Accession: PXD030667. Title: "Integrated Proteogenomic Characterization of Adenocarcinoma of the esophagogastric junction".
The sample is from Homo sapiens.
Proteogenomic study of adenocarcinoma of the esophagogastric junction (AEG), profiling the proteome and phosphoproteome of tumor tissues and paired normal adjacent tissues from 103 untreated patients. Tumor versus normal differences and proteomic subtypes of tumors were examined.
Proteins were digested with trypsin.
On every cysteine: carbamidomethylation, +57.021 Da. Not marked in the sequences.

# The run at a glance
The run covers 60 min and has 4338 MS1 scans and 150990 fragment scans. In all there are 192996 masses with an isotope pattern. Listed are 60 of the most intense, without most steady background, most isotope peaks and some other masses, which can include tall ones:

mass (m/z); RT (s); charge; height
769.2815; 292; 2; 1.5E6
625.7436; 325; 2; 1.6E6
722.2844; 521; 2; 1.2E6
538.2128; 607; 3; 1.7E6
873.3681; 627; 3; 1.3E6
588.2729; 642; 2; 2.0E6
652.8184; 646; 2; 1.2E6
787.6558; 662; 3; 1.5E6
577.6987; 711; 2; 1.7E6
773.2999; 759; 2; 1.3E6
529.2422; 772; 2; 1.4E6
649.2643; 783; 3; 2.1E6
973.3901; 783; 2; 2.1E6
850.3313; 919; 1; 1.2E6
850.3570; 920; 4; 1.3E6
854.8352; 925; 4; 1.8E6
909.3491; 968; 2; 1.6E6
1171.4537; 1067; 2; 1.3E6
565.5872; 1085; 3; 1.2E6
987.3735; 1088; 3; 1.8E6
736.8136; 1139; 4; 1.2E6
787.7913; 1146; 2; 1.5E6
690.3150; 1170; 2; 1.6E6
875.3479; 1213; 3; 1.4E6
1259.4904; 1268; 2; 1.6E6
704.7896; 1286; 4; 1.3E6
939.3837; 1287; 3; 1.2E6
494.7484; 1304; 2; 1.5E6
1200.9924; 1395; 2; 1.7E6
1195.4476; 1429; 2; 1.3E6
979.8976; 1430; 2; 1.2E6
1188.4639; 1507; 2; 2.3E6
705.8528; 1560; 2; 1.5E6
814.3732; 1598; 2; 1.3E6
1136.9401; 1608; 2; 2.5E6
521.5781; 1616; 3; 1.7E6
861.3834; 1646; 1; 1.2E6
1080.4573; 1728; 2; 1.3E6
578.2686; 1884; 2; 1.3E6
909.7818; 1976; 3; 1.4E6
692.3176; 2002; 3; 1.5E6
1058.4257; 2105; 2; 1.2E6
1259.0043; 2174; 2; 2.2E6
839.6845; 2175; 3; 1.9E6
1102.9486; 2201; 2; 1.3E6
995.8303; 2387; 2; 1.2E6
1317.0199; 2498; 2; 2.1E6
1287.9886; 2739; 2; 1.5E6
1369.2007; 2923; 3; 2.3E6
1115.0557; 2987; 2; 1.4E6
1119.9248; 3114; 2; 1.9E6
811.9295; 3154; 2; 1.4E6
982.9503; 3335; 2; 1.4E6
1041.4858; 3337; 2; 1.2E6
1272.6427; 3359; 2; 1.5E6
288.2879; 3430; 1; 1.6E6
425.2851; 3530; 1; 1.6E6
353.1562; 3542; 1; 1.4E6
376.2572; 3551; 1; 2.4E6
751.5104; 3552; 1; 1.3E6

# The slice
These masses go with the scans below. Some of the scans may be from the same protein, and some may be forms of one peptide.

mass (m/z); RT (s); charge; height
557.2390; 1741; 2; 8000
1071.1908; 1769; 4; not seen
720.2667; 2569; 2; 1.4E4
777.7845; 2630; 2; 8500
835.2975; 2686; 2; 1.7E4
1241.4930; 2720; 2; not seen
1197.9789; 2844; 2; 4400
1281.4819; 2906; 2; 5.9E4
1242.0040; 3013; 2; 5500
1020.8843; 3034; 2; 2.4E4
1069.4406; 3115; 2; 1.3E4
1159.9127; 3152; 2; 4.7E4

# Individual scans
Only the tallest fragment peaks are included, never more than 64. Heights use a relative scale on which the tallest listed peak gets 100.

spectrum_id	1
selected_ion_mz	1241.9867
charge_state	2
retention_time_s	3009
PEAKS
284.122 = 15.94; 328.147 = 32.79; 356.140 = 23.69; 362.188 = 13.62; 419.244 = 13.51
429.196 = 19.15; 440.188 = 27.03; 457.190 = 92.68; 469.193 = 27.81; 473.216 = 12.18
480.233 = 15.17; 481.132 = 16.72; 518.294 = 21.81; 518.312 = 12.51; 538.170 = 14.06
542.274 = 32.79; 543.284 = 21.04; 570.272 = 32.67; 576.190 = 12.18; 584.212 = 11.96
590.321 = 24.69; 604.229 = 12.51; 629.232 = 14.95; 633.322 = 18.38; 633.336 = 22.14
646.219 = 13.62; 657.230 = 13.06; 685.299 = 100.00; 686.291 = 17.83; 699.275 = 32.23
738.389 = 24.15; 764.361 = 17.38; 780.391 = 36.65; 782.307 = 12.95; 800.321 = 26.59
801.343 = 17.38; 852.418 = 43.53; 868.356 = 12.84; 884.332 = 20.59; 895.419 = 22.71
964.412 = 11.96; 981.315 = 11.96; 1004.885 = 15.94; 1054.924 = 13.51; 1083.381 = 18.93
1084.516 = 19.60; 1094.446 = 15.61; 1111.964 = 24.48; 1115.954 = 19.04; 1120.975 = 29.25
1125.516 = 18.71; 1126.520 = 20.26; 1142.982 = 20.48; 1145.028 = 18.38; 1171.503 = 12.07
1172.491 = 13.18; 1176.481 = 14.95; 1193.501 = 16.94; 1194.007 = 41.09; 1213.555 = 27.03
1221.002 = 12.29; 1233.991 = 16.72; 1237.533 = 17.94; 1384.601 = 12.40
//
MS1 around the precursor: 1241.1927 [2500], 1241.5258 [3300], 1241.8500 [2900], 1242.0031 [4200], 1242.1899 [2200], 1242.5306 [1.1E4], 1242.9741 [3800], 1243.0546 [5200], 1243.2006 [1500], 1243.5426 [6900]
Match: no peptide assigned

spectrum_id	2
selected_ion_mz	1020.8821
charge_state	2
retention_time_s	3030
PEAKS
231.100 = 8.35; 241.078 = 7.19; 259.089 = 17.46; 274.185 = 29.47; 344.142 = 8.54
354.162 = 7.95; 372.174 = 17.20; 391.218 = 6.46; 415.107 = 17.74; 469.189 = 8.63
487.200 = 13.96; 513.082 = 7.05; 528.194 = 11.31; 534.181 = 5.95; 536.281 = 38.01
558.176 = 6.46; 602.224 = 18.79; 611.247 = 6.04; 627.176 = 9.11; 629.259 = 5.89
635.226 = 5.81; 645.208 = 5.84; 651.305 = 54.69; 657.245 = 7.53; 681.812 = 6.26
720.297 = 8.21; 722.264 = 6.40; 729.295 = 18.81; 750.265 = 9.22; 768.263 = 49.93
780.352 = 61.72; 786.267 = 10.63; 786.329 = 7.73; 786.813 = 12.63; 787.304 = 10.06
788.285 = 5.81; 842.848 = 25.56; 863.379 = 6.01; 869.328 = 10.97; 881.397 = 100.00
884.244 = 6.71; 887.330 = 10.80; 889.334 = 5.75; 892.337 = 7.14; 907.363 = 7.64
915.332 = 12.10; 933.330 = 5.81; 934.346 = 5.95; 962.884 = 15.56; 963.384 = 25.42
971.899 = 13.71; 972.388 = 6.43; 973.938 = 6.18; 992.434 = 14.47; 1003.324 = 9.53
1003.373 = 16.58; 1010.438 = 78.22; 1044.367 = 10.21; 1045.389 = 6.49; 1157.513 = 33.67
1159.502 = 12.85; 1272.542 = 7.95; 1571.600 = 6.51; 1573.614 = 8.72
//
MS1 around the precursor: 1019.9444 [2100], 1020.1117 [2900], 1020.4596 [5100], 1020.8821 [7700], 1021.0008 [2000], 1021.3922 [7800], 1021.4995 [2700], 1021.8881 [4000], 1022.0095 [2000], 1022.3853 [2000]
Match: EELDDS[Phospho]DFETEDFDVR
Match probability: 0.99
From: Catenin alpha-1 (CTNNA1, P35221)
Peak labels: 881.397 -> y7; 1010.438 -> y8; 780.352 -> y6; 651.305 -> y5; 536.281 -> y4; 1157.513 -> y9; 274.185 -> y2; 842.848 -> y14-H3PO4++; 602.224 -> b5; 259.089 -> b2; 372.174 -> b3; 992.434 -> y8-H2O; 487.200 -> b4; 971.899 -> precursor-H3PO4++; 786.267 -> b7-H3PO4; 469.189 -> b4-H2O; 344.142 -> LDD internal; 231.100 -> a2; 354.162 -> b3-H2O; 1272.542 -> y10; 907.363 -> y15-H3PO4++; 241.078 -> b2-H2O; 513.082 -> DDS[Phospho]D internal; 884.244 -> b7; 1571.600 -> y13-H3PO4; 863.379 -> y7-H2O; 933.330 -> b8-H3PO4

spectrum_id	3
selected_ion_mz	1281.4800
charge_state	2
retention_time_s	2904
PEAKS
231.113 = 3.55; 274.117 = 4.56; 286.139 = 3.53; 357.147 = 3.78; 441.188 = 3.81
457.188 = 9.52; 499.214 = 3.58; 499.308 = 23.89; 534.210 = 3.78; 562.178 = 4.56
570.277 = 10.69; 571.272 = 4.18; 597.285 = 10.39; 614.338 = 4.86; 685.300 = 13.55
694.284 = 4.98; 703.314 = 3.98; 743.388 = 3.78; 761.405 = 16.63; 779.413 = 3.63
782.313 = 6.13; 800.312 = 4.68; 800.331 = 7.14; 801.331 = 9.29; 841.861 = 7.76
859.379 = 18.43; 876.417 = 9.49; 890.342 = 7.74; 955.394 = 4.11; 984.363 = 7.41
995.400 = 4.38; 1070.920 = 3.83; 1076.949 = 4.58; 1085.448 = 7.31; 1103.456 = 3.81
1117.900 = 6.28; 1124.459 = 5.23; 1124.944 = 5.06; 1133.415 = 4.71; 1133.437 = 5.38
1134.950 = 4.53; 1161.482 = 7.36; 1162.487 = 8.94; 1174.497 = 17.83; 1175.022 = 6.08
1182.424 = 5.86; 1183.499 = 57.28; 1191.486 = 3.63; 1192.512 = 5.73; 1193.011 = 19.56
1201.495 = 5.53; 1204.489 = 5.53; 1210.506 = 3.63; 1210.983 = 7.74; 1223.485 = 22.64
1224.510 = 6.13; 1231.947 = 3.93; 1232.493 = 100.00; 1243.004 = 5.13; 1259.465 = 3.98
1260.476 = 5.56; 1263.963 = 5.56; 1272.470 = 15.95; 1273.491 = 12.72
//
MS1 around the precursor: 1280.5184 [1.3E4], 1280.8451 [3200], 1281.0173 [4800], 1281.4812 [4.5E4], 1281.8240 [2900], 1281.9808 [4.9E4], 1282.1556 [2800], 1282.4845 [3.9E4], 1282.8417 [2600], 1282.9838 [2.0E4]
Match: TPEELDDS[Phospho]DFETEDFDVRS[Phospho]R
Match probability: 0.95
From: Catenin alpha-1 (CTNNA1, P35221)
Peak labels: 1232.493 -> precursor-H3PO4++; 499.308 -> y4-H3PO4; 859.379 -> y6; 761.405 -> y6-H3PO4; 1272.470 -> precursor-H2O++; 685.300 -> b6; 570.277 -> b5; 597.285 -> y4; 457.188 -> b4; 876.417 -> y7-H3PO4; 890.342 -> y14-H3PO4++; 984.363 -> b9-H3PO4; 1085.448 -> y8-H2O; 800.331 -> b7; 1117.900 -> y17++; 782.313 -> b7-H2O; 1182.424 -> y18++; 1260.476 -> b11-H3PO4; 1204.489 -> y9; 1133.437 -> y18-H3PO4++; 614.338 -> y5-H3PO4; 1103.456 -> y8

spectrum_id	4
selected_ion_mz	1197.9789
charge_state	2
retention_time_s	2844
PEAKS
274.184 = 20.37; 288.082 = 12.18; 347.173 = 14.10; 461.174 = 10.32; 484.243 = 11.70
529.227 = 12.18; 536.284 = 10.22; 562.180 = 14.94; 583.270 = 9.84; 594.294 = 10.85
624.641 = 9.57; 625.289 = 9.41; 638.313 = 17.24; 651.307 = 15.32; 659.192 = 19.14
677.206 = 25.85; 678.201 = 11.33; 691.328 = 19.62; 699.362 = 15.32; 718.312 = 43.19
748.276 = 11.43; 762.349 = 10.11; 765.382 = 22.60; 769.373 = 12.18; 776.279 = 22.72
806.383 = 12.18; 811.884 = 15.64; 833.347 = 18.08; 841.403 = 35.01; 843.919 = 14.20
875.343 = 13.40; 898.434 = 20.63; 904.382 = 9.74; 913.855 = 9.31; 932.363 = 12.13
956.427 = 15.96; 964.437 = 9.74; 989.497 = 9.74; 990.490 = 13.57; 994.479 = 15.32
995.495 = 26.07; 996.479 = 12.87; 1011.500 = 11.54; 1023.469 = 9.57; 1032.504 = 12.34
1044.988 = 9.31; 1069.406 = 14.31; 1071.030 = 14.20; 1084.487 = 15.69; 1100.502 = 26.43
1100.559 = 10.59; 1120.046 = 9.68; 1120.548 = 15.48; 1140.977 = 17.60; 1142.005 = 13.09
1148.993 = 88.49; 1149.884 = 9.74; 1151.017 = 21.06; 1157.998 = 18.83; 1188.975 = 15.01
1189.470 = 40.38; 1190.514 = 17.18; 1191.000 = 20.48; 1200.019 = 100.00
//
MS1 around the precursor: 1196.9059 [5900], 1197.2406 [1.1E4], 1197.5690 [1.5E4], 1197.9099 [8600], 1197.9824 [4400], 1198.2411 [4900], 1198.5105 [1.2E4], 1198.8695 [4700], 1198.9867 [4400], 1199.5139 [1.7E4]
Compared with scan 2, this peptide measures about 354.19 Da heavier. Recurring here: scan 2's y2, y4 and y5. Shifted by that mass: scan 2's b4 to 841.403 (b7 here), b5 to 956.427 (b8 here).
Match: RTPEELDDS[Phospho]DFETEDFDVR
Match probability: 0.75
From: Catenin alpha-1 (CTNNA1, P35221), if the peptide is right
Peak labels: 1148.993 -> precursor-H3PO4++; 1189.470 -> precursor-NH3++; 841.403 -> b7; 274.184 -> y2; 956.427 -> b8; 651.307 -> y5; 1188.975 -> precursor-H2O++; 1069.406 -> y17++; 536.284 -> y4

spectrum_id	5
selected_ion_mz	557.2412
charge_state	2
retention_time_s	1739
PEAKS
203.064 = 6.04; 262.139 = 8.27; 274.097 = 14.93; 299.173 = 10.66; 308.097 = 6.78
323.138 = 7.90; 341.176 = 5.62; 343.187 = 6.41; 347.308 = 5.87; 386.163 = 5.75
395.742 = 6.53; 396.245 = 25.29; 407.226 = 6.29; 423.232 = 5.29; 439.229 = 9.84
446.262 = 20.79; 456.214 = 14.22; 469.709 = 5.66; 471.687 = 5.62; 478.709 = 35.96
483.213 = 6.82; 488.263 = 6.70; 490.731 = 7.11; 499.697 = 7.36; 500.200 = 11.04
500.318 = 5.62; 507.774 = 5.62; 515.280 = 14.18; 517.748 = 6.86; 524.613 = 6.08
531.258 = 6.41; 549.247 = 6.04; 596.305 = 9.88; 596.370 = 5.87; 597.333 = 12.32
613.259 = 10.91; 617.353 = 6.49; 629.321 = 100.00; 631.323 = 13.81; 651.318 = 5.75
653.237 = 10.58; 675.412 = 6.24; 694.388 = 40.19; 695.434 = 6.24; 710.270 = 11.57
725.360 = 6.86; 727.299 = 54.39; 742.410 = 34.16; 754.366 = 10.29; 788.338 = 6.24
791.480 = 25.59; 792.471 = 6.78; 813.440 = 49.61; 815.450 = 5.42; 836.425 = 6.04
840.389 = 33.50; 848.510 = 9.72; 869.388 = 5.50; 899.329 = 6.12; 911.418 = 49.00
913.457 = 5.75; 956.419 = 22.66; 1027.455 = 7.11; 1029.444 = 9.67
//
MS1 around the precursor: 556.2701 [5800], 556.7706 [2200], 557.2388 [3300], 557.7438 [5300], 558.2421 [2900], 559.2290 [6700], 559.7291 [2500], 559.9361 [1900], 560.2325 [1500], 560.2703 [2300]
Match: SDALNS[Phospho]AIDK
Match probability: 0.99
From: Catenin alpha-1 (CTNNA1, P35221)
Peak labels: 629.321 -> y6-H3PO4; 727.299 -> y6; 813.440 -> y8-H3PO4; 911.418 -> y8; 742.410 -> y7-H3PO4; 840.389 -> y7; 446.262 -> y4; 456.214 -> y8++; 515.280 -> y5-H3PO4; 710.270 -> y6-NH3; 613.259 -> y5; 754.366 -> b8-H3PO4; 262.139 -> y2; 483.213 -> b5-H2O; 407.226 -> y8-H3PO4++; 203.064 -> b2; 869.388 -> b9-H3PO4

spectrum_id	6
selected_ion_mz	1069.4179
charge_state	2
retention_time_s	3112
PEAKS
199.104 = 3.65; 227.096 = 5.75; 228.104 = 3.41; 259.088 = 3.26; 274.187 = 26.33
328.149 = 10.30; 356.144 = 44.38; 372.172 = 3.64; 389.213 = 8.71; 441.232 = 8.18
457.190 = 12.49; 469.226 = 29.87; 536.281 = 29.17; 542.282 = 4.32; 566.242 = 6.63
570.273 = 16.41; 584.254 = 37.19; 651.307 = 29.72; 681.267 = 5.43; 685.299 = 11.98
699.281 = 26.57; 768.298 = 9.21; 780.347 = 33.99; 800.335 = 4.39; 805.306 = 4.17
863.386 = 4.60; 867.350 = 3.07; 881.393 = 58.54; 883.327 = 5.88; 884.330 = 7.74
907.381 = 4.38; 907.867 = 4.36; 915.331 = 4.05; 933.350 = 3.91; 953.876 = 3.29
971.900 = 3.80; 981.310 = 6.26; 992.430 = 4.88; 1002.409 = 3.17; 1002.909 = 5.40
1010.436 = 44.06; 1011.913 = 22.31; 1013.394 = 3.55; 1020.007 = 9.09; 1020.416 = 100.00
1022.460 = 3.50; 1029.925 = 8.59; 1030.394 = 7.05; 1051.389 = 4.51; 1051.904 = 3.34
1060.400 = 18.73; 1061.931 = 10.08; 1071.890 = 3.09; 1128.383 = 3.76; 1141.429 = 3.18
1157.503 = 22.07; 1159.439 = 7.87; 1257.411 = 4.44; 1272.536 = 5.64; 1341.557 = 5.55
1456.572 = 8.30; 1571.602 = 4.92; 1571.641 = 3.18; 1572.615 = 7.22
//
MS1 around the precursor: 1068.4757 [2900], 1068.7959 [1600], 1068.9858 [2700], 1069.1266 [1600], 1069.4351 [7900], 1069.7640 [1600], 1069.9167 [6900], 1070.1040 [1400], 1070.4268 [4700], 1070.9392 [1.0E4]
Against scan 2, the neutral mass is about 97.07 Da heavier. Recurring here: that scan's y2, y4, y5, y6, y7, y8, y9 and y10. Shifted by that mass: scan 2's b5 to 699.281 (b6 here), b7 to 981.310 (b8 here).
Match: PEELDDS[Phospho]DFETEDFDVR
Match probability: 0.99
From: Catenin alpha-1 (CTNNA1, P35221)
Peak labels: 1020.416 -> precursor-H3PO4++; 881.393 -> y7; 356.144 -> b3; 1010.436 -> y8; 584.254 -> b5; 780.347 -> y6; 469.226 -> b4; 651.307 -> y5; 536.281 -> y4; 699.281 -> b6; 274.187 -> y2; 1157.503 -> y9; 1060.400 -> precursor-H2O++; 328.149 -> a3; 768.298 -> b7-H3PO4; 389.213 -> y3; 1456.572 -> y12-H3PO4; 441.232 -> a4; 1159.439 -> b10-H3PO4; 1572.615 -> y13-H3PO4 isotope; 1030.394 -> b9-H3PO4; 566.242 -> b5-H2O; 981.310 -> b8; 883.327 -> b8-H3PO4; 1272.536 -> y10; 1341.557 -> y11-H3PO4; 681.267 -> b6-H2O; 1571.602 -> y13-H3PO4; 992.430 -> y8-H2O; 863.386 -> y7-H2O; 1257.411 -> b10; 907.381 -> y15-H3PO4++; 971.900 -> y16-H3PO4++; 1128.383 -> b9; 199.104 -> a2; 372.172 -> EEL internal

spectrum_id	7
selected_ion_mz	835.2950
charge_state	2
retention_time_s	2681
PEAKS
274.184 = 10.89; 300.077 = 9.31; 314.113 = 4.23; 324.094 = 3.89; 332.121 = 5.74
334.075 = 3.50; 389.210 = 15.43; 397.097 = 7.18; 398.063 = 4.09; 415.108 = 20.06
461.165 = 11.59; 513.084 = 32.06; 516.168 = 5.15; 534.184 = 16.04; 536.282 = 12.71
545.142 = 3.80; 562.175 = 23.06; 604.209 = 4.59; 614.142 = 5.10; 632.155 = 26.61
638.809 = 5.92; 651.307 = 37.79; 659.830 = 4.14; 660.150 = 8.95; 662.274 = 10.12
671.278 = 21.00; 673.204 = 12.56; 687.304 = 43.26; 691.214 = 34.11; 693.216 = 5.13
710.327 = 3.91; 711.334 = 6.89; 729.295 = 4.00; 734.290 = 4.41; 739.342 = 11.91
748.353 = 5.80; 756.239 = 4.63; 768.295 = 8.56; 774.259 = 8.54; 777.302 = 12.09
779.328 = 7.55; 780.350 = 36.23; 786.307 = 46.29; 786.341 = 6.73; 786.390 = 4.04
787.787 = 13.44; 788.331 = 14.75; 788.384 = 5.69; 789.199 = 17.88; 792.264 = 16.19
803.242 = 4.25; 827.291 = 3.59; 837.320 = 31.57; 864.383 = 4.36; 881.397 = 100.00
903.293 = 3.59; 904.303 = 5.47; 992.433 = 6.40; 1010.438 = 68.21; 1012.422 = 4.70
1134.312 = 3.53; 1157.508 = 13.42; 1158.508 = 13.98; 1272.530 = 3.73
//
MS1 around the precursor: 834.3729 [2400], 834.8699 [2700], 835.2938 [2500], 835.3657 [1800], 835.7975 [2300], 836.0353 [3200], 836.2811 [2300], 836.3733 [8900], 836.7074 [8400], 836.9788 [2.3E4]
Compared with scan 2, this peptide measures about 371.17 Da lighter. Shared peaks include scan 2's y2, y4, y5, y6, y7, y8, y9 and y10.
Match: DDS[Phospho]DFETEDFDVR
Match probability: 0.99
From: Catenin alpha-1 (CTNNA1, P35221)
Peak labels: 881.397 -> y7; 1010.438 -> y8; 786.307 -> precursor-H3PO4++; 651.307 -> y5; 780.350 -> y6; 691.214 -> b6-H3PO4; 513.084 -> b4; 632.155 -> a5; 562.175 -> b5-H3PO4; 671.278 -> y11-H3PO4++; 415.108 -> b4-H3PO4; 789.199 -> b6; 792.264 -> b7-H3PO4; 389.210 -> y3; 1158.508 -> y9 isotope; 1157.508 -> y9; 536.282 -> y4; 274.184 -> y2; 300.077 -> b3-H3PO4; 660.150 -> b5; 992.433 -> y8-H2O; 398.063 -> b3; 1272.530 -> y10; 1134.312 -> b9

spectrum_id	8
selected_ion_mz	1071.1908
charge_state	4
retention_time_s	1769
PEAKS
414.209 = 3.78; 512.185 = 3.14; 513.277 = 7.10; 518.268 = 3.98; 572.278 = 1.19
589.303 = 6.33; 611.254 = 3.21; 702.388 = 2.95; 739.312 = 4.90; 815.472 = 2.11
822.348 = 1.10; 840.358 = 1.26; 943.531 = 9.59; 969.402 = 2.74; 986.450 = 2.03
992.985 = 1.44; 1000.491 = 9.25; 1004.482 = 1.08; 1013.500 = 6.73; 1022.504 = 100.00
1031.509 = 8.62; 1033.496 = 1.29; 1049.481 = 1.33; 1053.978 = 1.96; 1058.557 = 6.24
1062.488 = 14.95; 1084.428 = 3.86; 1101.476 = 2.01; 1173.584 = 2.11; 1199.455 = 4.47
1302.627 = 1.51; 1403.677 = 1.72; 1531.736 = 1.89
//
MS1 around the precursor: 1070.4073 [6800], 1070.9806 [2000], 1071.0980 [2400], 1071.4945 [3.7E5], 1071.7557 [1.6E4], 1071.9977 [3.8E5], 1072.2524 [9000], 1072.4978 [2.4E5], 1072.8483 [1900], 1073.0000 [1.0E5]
Match: T[Phospho]PEELDDSDFETEDFDVRSRTSVQTEDDQLIAGQSAR
Match probability: 0.45
Competing matches: TPEELDDS[Phospho]DFETEDFDVRSRTSVQTEDDQLIAGQSAR (0.20); TPEELDDSDFET[Phospho]EDFDVRSRTSVQTEDDQLIAGQSAR (0.10); TPEELDDSDFETEDFDVRS[Phospho]RTSVQTEDDQLIAGQSAR (0.05)
Positional isomers that this scan does not fully resolve.
From: Catenin alpha-1 (CTNNA1, P35221), if the peptide is right
Peak labels, assuming the first: 1022.504 -> y19-H2O++; 943.531 -> y9; 1031.509 -> y19++; 589.303 -> y6; 1058.557 -> y10; 518.268 -> y5; 702.388 -> y7; 1173.584 -> y11; 815.472 -> y8; 1531.736 -> y14; 1403.677 -> y13; 1302.627 -> y12; 572.278 -> y6-NH3

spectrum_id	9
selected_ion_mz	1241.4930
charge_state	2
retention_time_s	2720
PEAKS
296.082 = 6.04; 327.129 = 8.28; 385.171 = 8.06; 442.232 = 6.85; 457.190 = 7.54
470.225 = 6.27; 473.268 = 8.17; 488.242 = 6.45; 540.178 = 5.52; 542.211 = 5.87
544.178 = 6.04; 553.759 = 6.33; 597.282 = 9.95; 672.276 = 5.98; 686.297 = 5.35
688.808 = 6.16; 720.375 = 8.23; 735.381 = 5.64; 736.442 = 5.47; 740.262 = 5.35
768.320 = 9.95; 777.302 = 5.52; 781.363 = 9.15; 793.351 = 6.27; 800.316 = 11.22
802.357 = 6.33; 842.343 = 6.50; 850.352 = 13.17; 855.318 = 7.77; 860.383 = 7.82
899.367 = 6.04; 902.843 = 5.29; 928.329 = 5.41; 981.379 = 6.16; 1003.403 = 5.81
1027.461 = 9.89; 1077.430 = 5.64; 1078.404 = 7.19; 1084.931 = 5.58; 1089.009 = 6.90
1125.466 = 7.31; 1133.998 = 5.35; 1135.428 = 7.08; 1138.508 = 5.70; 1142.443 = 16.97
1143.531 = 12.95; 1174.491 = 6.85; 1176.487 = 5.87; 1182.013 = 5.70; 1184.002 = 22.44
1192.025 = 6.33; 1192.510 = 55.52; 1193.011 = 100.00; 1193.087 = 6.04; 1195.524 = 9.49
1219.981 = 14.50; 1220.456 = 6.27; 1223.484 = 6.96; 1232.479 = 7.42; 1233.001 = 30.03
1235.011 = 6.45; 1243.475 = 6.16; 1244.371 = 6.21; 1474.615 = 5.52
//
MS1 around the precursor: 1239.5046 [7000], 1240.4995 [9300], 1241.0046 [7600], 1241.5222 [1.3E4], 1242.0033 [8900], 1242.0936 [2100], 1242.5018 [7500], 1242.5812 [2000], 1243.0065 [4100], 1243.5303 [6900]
Relative to scan 3, the neutral mass is about 79.97 Da lighter. Recurring here: scan 3's b4 and y4. Moved by the same mass, divided by the ion's charge: scan 3's y18++ to 1142.443.
Match: TPEELDDSDFETEDFDVRS[Phospho]R
Match probability: 0.90
From: Catenin alpha-1 (CTNNA1, P35221)
Peak labels: 1193.011 -> precursor-H3PO4++ isotope; 1192.510 -> precursor-H3PO4++; 1142.443 -> y18++; 850.352 -> y14-H3PO4++; 597.282 -> y4; 457.190 -> b4; 1232.479 -> precursor-H2O++; 842.343 -> y6-NH3

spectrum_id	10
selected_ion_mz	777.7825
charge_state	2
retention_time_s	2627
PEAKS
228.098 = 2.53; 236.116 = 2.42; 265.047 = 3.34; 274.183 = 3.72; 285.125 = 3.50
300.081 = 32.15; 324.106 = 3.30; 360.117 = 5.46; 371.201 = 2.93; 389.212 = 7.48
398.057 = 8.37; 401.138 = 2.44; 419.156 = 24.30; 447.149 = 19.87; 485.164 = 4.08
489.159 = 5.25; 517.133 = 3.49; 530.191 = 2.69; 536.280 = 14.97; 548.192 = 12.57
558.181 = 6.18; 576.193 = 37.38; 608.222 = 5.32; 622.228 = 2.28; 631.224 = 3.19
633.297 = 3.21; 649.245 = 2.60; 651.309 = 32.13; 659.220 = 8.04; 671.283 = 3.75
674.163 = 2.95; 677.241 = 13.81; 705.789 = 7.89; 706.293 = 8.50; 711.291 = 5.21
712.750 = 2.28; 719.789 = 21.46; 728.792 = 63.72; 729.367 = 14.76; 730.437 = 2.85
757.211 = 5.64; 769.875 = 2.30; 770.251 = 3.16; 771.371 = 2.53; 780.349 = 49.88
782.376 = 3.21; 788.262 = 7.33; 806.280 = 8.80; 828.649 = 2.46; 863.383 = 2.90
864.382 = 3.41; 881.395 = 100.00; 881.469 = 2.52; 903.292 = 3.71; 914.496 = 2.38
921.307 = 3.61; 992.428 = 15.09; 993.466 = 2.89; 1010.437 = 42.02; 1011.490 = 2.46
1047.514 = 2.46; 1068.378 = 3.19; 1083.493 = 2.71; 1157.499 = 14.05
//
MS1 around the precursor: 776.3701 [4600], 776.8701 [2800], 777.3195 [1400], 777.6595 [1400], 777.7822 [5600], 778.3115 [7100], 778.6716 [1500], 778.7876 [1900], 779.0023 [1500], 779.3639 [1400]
Relative to scan 7, this peptide measures about 115.02 Da lighter. Shared peaks include that scan's y2, y3, y4, y5, y6, y7, y8 and y9. Moved by the same mass: that scan's b4 to 398.057 (b3 here), b6 to 674.163 (b5 here).
Match: DS[Phospho]DFETEDFDVR
Match probability: 0.99
From: Catenin alpha-1 (CTNNA1, P35221)
Peak labels: 881.395 -> y7; 728.792 -> precursor-H3PO4++; 780.349 -> y6; 1010.437 -> y8; 576.193 -> b5-H3PO4; 300.081 -> b3-H3PO4; 651.309 -> y5; 447.149 -> b4-H3PO4; 992.428 -> y8-H2O; 536.280 -> y4; 1157.499 -> y9; 677.241 -> b6-H3PO4; 806.280 -> b7-H3PO4; 398.057 -> b3; 389.212 -> y3; 757.211 -> b6-H2O; 671.283 -> y11-H3PO4++; 274.183 -> y2; 921.307 -> b8-H3PO4; 633.297 -> y5-H2O; 1068.378 -> b9-H3PO4; 674.163 -> b5; 371.201 -> y3-H2O; 863.383 -> y7-H2O

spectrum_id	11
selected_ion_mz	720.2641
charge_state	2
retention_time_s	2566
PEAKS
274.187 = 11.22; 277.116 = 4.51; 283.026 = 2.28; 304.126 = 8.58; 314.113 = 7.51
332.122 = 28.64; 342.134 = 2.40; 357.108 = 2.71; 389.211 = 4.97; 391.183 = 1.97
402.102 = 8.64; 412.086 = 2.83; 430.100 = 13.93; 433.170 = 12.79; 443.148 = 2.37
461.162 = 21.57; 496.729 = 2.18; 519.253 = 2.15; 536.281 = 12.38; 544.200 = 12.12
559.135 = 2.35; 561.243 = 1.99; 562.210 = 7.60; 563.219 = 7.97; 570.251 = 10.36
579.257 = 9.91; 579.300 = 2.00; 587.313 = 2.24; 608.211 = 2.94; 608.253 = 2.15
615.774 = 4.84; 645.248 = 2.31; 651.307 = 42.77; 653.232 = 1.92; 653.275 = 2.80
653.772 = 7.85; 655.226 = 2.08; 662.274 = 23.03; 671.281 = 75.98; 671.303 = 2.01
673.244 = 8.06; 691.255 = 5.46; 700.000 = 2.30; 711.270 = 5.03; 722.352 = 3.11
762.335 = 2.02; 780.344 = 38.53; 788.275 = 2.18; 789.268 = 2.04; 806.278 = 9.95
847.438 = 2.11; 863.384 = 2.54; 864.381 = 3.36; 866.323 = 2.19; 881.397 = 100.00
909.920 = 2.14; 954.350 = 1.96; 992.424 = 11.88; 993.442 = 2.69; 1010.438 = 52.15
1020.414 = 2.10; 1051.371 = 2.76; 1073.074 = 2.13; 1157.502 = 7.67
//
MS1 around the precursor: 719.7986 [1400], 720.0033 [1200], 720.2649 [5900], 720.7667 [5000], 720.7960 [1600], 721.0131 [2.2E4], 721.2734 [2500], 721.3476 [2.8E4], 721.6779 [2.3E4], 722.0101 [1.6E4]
Relative to scan 10, this peptide measures about 115.04 Da lighter. Recurring here: scan 10's y2, y3, y4, y5, y6, y7, y8 and y9. Moved by the same mass: scan 10's b5 to 559.135 (b4 here).
Match: S[Phospho]DFETEDFDVR
Match probability: 0.99
From: Catenin alpha-1 (CTNNA1, P35221)
Peak labels: 881.397 -> y7; 671.281 -> precursor-H3PO4++; 1010.438 -> y8; 651.307 -> y5; 780.344 -> y6; 332.122 -> b3-H3PO4; 461.162 -> b4-H3PO4; 430.100 -> b3; 536.281 -> y4; 992.424 -> y8-H2O; 274.187 -> y2; 570.251 -> y9-H2O++; 806.278 -> b7-H3PO4; 579.257 -> y9++; 402.102 -> a3; 1157.502 -> y9; 562.210 -> b5-H3PO4; 691.255 -> b6-H3PO4; 711.270 -> precursor-H2O++; 389.211 -> y3; 277.116 -> FE internal; 864.381 -> y7-NH3; 412.086 -> b3-H2O; 863.384 -> y7-H2O; 559.135 -> b4; 519.253 -> y4-NH3; 762.335 -> y6-H2O

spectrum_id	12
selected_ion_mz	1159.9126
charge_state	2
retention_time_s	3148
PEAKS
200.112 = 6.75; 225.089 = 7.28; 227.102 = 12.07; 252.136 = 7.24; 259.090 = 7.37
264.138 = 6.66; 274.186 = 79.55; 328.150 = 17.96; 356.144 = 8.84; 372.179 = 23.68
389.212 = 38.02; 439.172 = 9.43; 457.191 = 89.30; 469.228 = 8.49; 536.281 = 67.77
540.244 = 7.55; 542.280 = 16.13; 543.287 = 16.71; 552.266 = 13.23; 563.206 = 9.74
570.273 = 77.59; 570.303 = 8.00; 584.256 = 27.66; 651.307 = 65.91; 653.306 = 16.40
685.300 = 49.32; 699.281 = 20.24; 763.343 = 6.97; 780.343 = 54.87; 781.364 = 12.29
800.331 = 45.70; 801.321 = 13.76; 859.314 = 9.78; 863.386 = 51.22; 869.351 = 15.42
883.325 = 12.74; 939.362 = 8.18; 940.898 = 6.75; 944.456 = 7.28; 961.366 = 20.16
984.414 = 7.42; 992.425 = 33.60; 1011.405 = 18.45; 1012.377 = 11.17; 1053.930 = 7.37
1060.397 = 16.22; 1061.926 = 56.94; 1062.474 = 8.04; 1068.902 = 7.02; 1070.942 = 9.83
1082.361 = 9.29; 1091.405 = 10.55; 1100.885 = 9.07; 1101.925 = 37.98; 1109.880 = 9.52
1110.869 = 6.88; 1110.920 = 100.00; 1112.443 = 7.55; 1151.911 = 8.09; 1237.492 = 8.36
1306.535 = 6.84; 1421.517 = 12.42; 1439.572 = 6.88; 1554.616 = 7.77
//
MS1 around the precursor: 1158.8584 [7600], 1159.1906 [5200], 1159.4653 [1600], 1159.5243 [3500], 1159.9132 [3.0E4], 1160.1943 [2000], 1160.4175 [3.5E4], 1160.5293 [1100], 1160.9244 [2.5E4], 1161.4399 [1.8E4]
Against scan 6, this peptide measures about 180.99 Da heavier. Shared peaks include scan 6's y2, y3, y4, y5 and y6.
Match: TPEELDDS[Phospho]DFET[Phospho]EDFDVR
Match probability: 0.99
From: Catenin alpha-1 (CTNNA1, P35221)
Peak labels: 1110.920 -> precursor-H3PO4++; 457.191 -> b4; 274.186 -> y2; 570.273 -> b5; 536.281 -> y4; 651.307 -> y5; 780.343 -> y6; 863.386 -> y7-H3PO4; 685.300 -> b6; 800.331 -> b7; 389.212 -> y3; 992.425 -> y8-H3PO4; 584.256 -> PEELD internal; 699.281 -> PEELDD internal; 961.366 -> y7; 328.150 -> b3; 1060.397 -> y17-H3PO4++; 542.280 -> a5; 869.351 -> b8-H3PO4; 552.266 -> b5-H2O; 1421.517 -> y11-H3PO4; 227.102 -> PE internal; 1082.361 -> b9; 1100.885 -> y17-NH3++; 356.144 -> PEE internal; 469.228 -> PEEL internal; 259.090 -> EE internal

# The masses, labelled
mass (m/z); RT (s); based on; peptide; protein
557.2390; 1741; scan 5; SDALNS[Phospho]AIDK; CTNNA1
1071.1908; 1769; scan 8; T[Phospho]PEELDDSDFETEDFDVRSRTSVQTEDDQLIAGQSAR (only a guess); CTNNA1, if the peptide is right
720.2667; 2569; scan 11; S[Phospho]DFETEDFDVR; CTNNA1
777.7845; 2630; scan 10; DS[Phospho]DFETEDFDVR; CTNNA1
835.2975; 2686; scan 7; DDS[Phospho]DFETEDFDVR; CTNNA1
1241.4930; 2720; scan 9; TPEELDDSDFETEDFDVRS[Phospho]R; CTNNA1
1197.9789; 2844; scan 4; RTPEELDDS[Phospho]DFETEDFDVR (uncertain); CTNNA1, if the peptide is right
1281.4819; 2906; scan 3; TPEELDDS[Phospho]DFETEDFDVRS[Phospho]R; CTNNA1
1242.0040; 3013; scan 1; no label; -
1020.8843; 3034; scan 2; EELDDS[Phospho]DFETEDFDVR; CTNNA1
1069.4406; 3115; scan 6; PEELDDS[Phospho]DFETEDFDVR; CTNNA1
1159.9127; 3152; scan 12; TPEELDDS[Phospho]DFET[Phospho]EDFDVR; CTNNA1

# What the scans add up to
- Scans 2, 3, 5, 6, 7, 9, 10, 11 and 12: 8 peptides of Catenin alpha-1 (CTNNA1, P35221). These scans cover residues 361-370 and 634-653 of its 906 residues. Scans 4 and 8 may belong here too.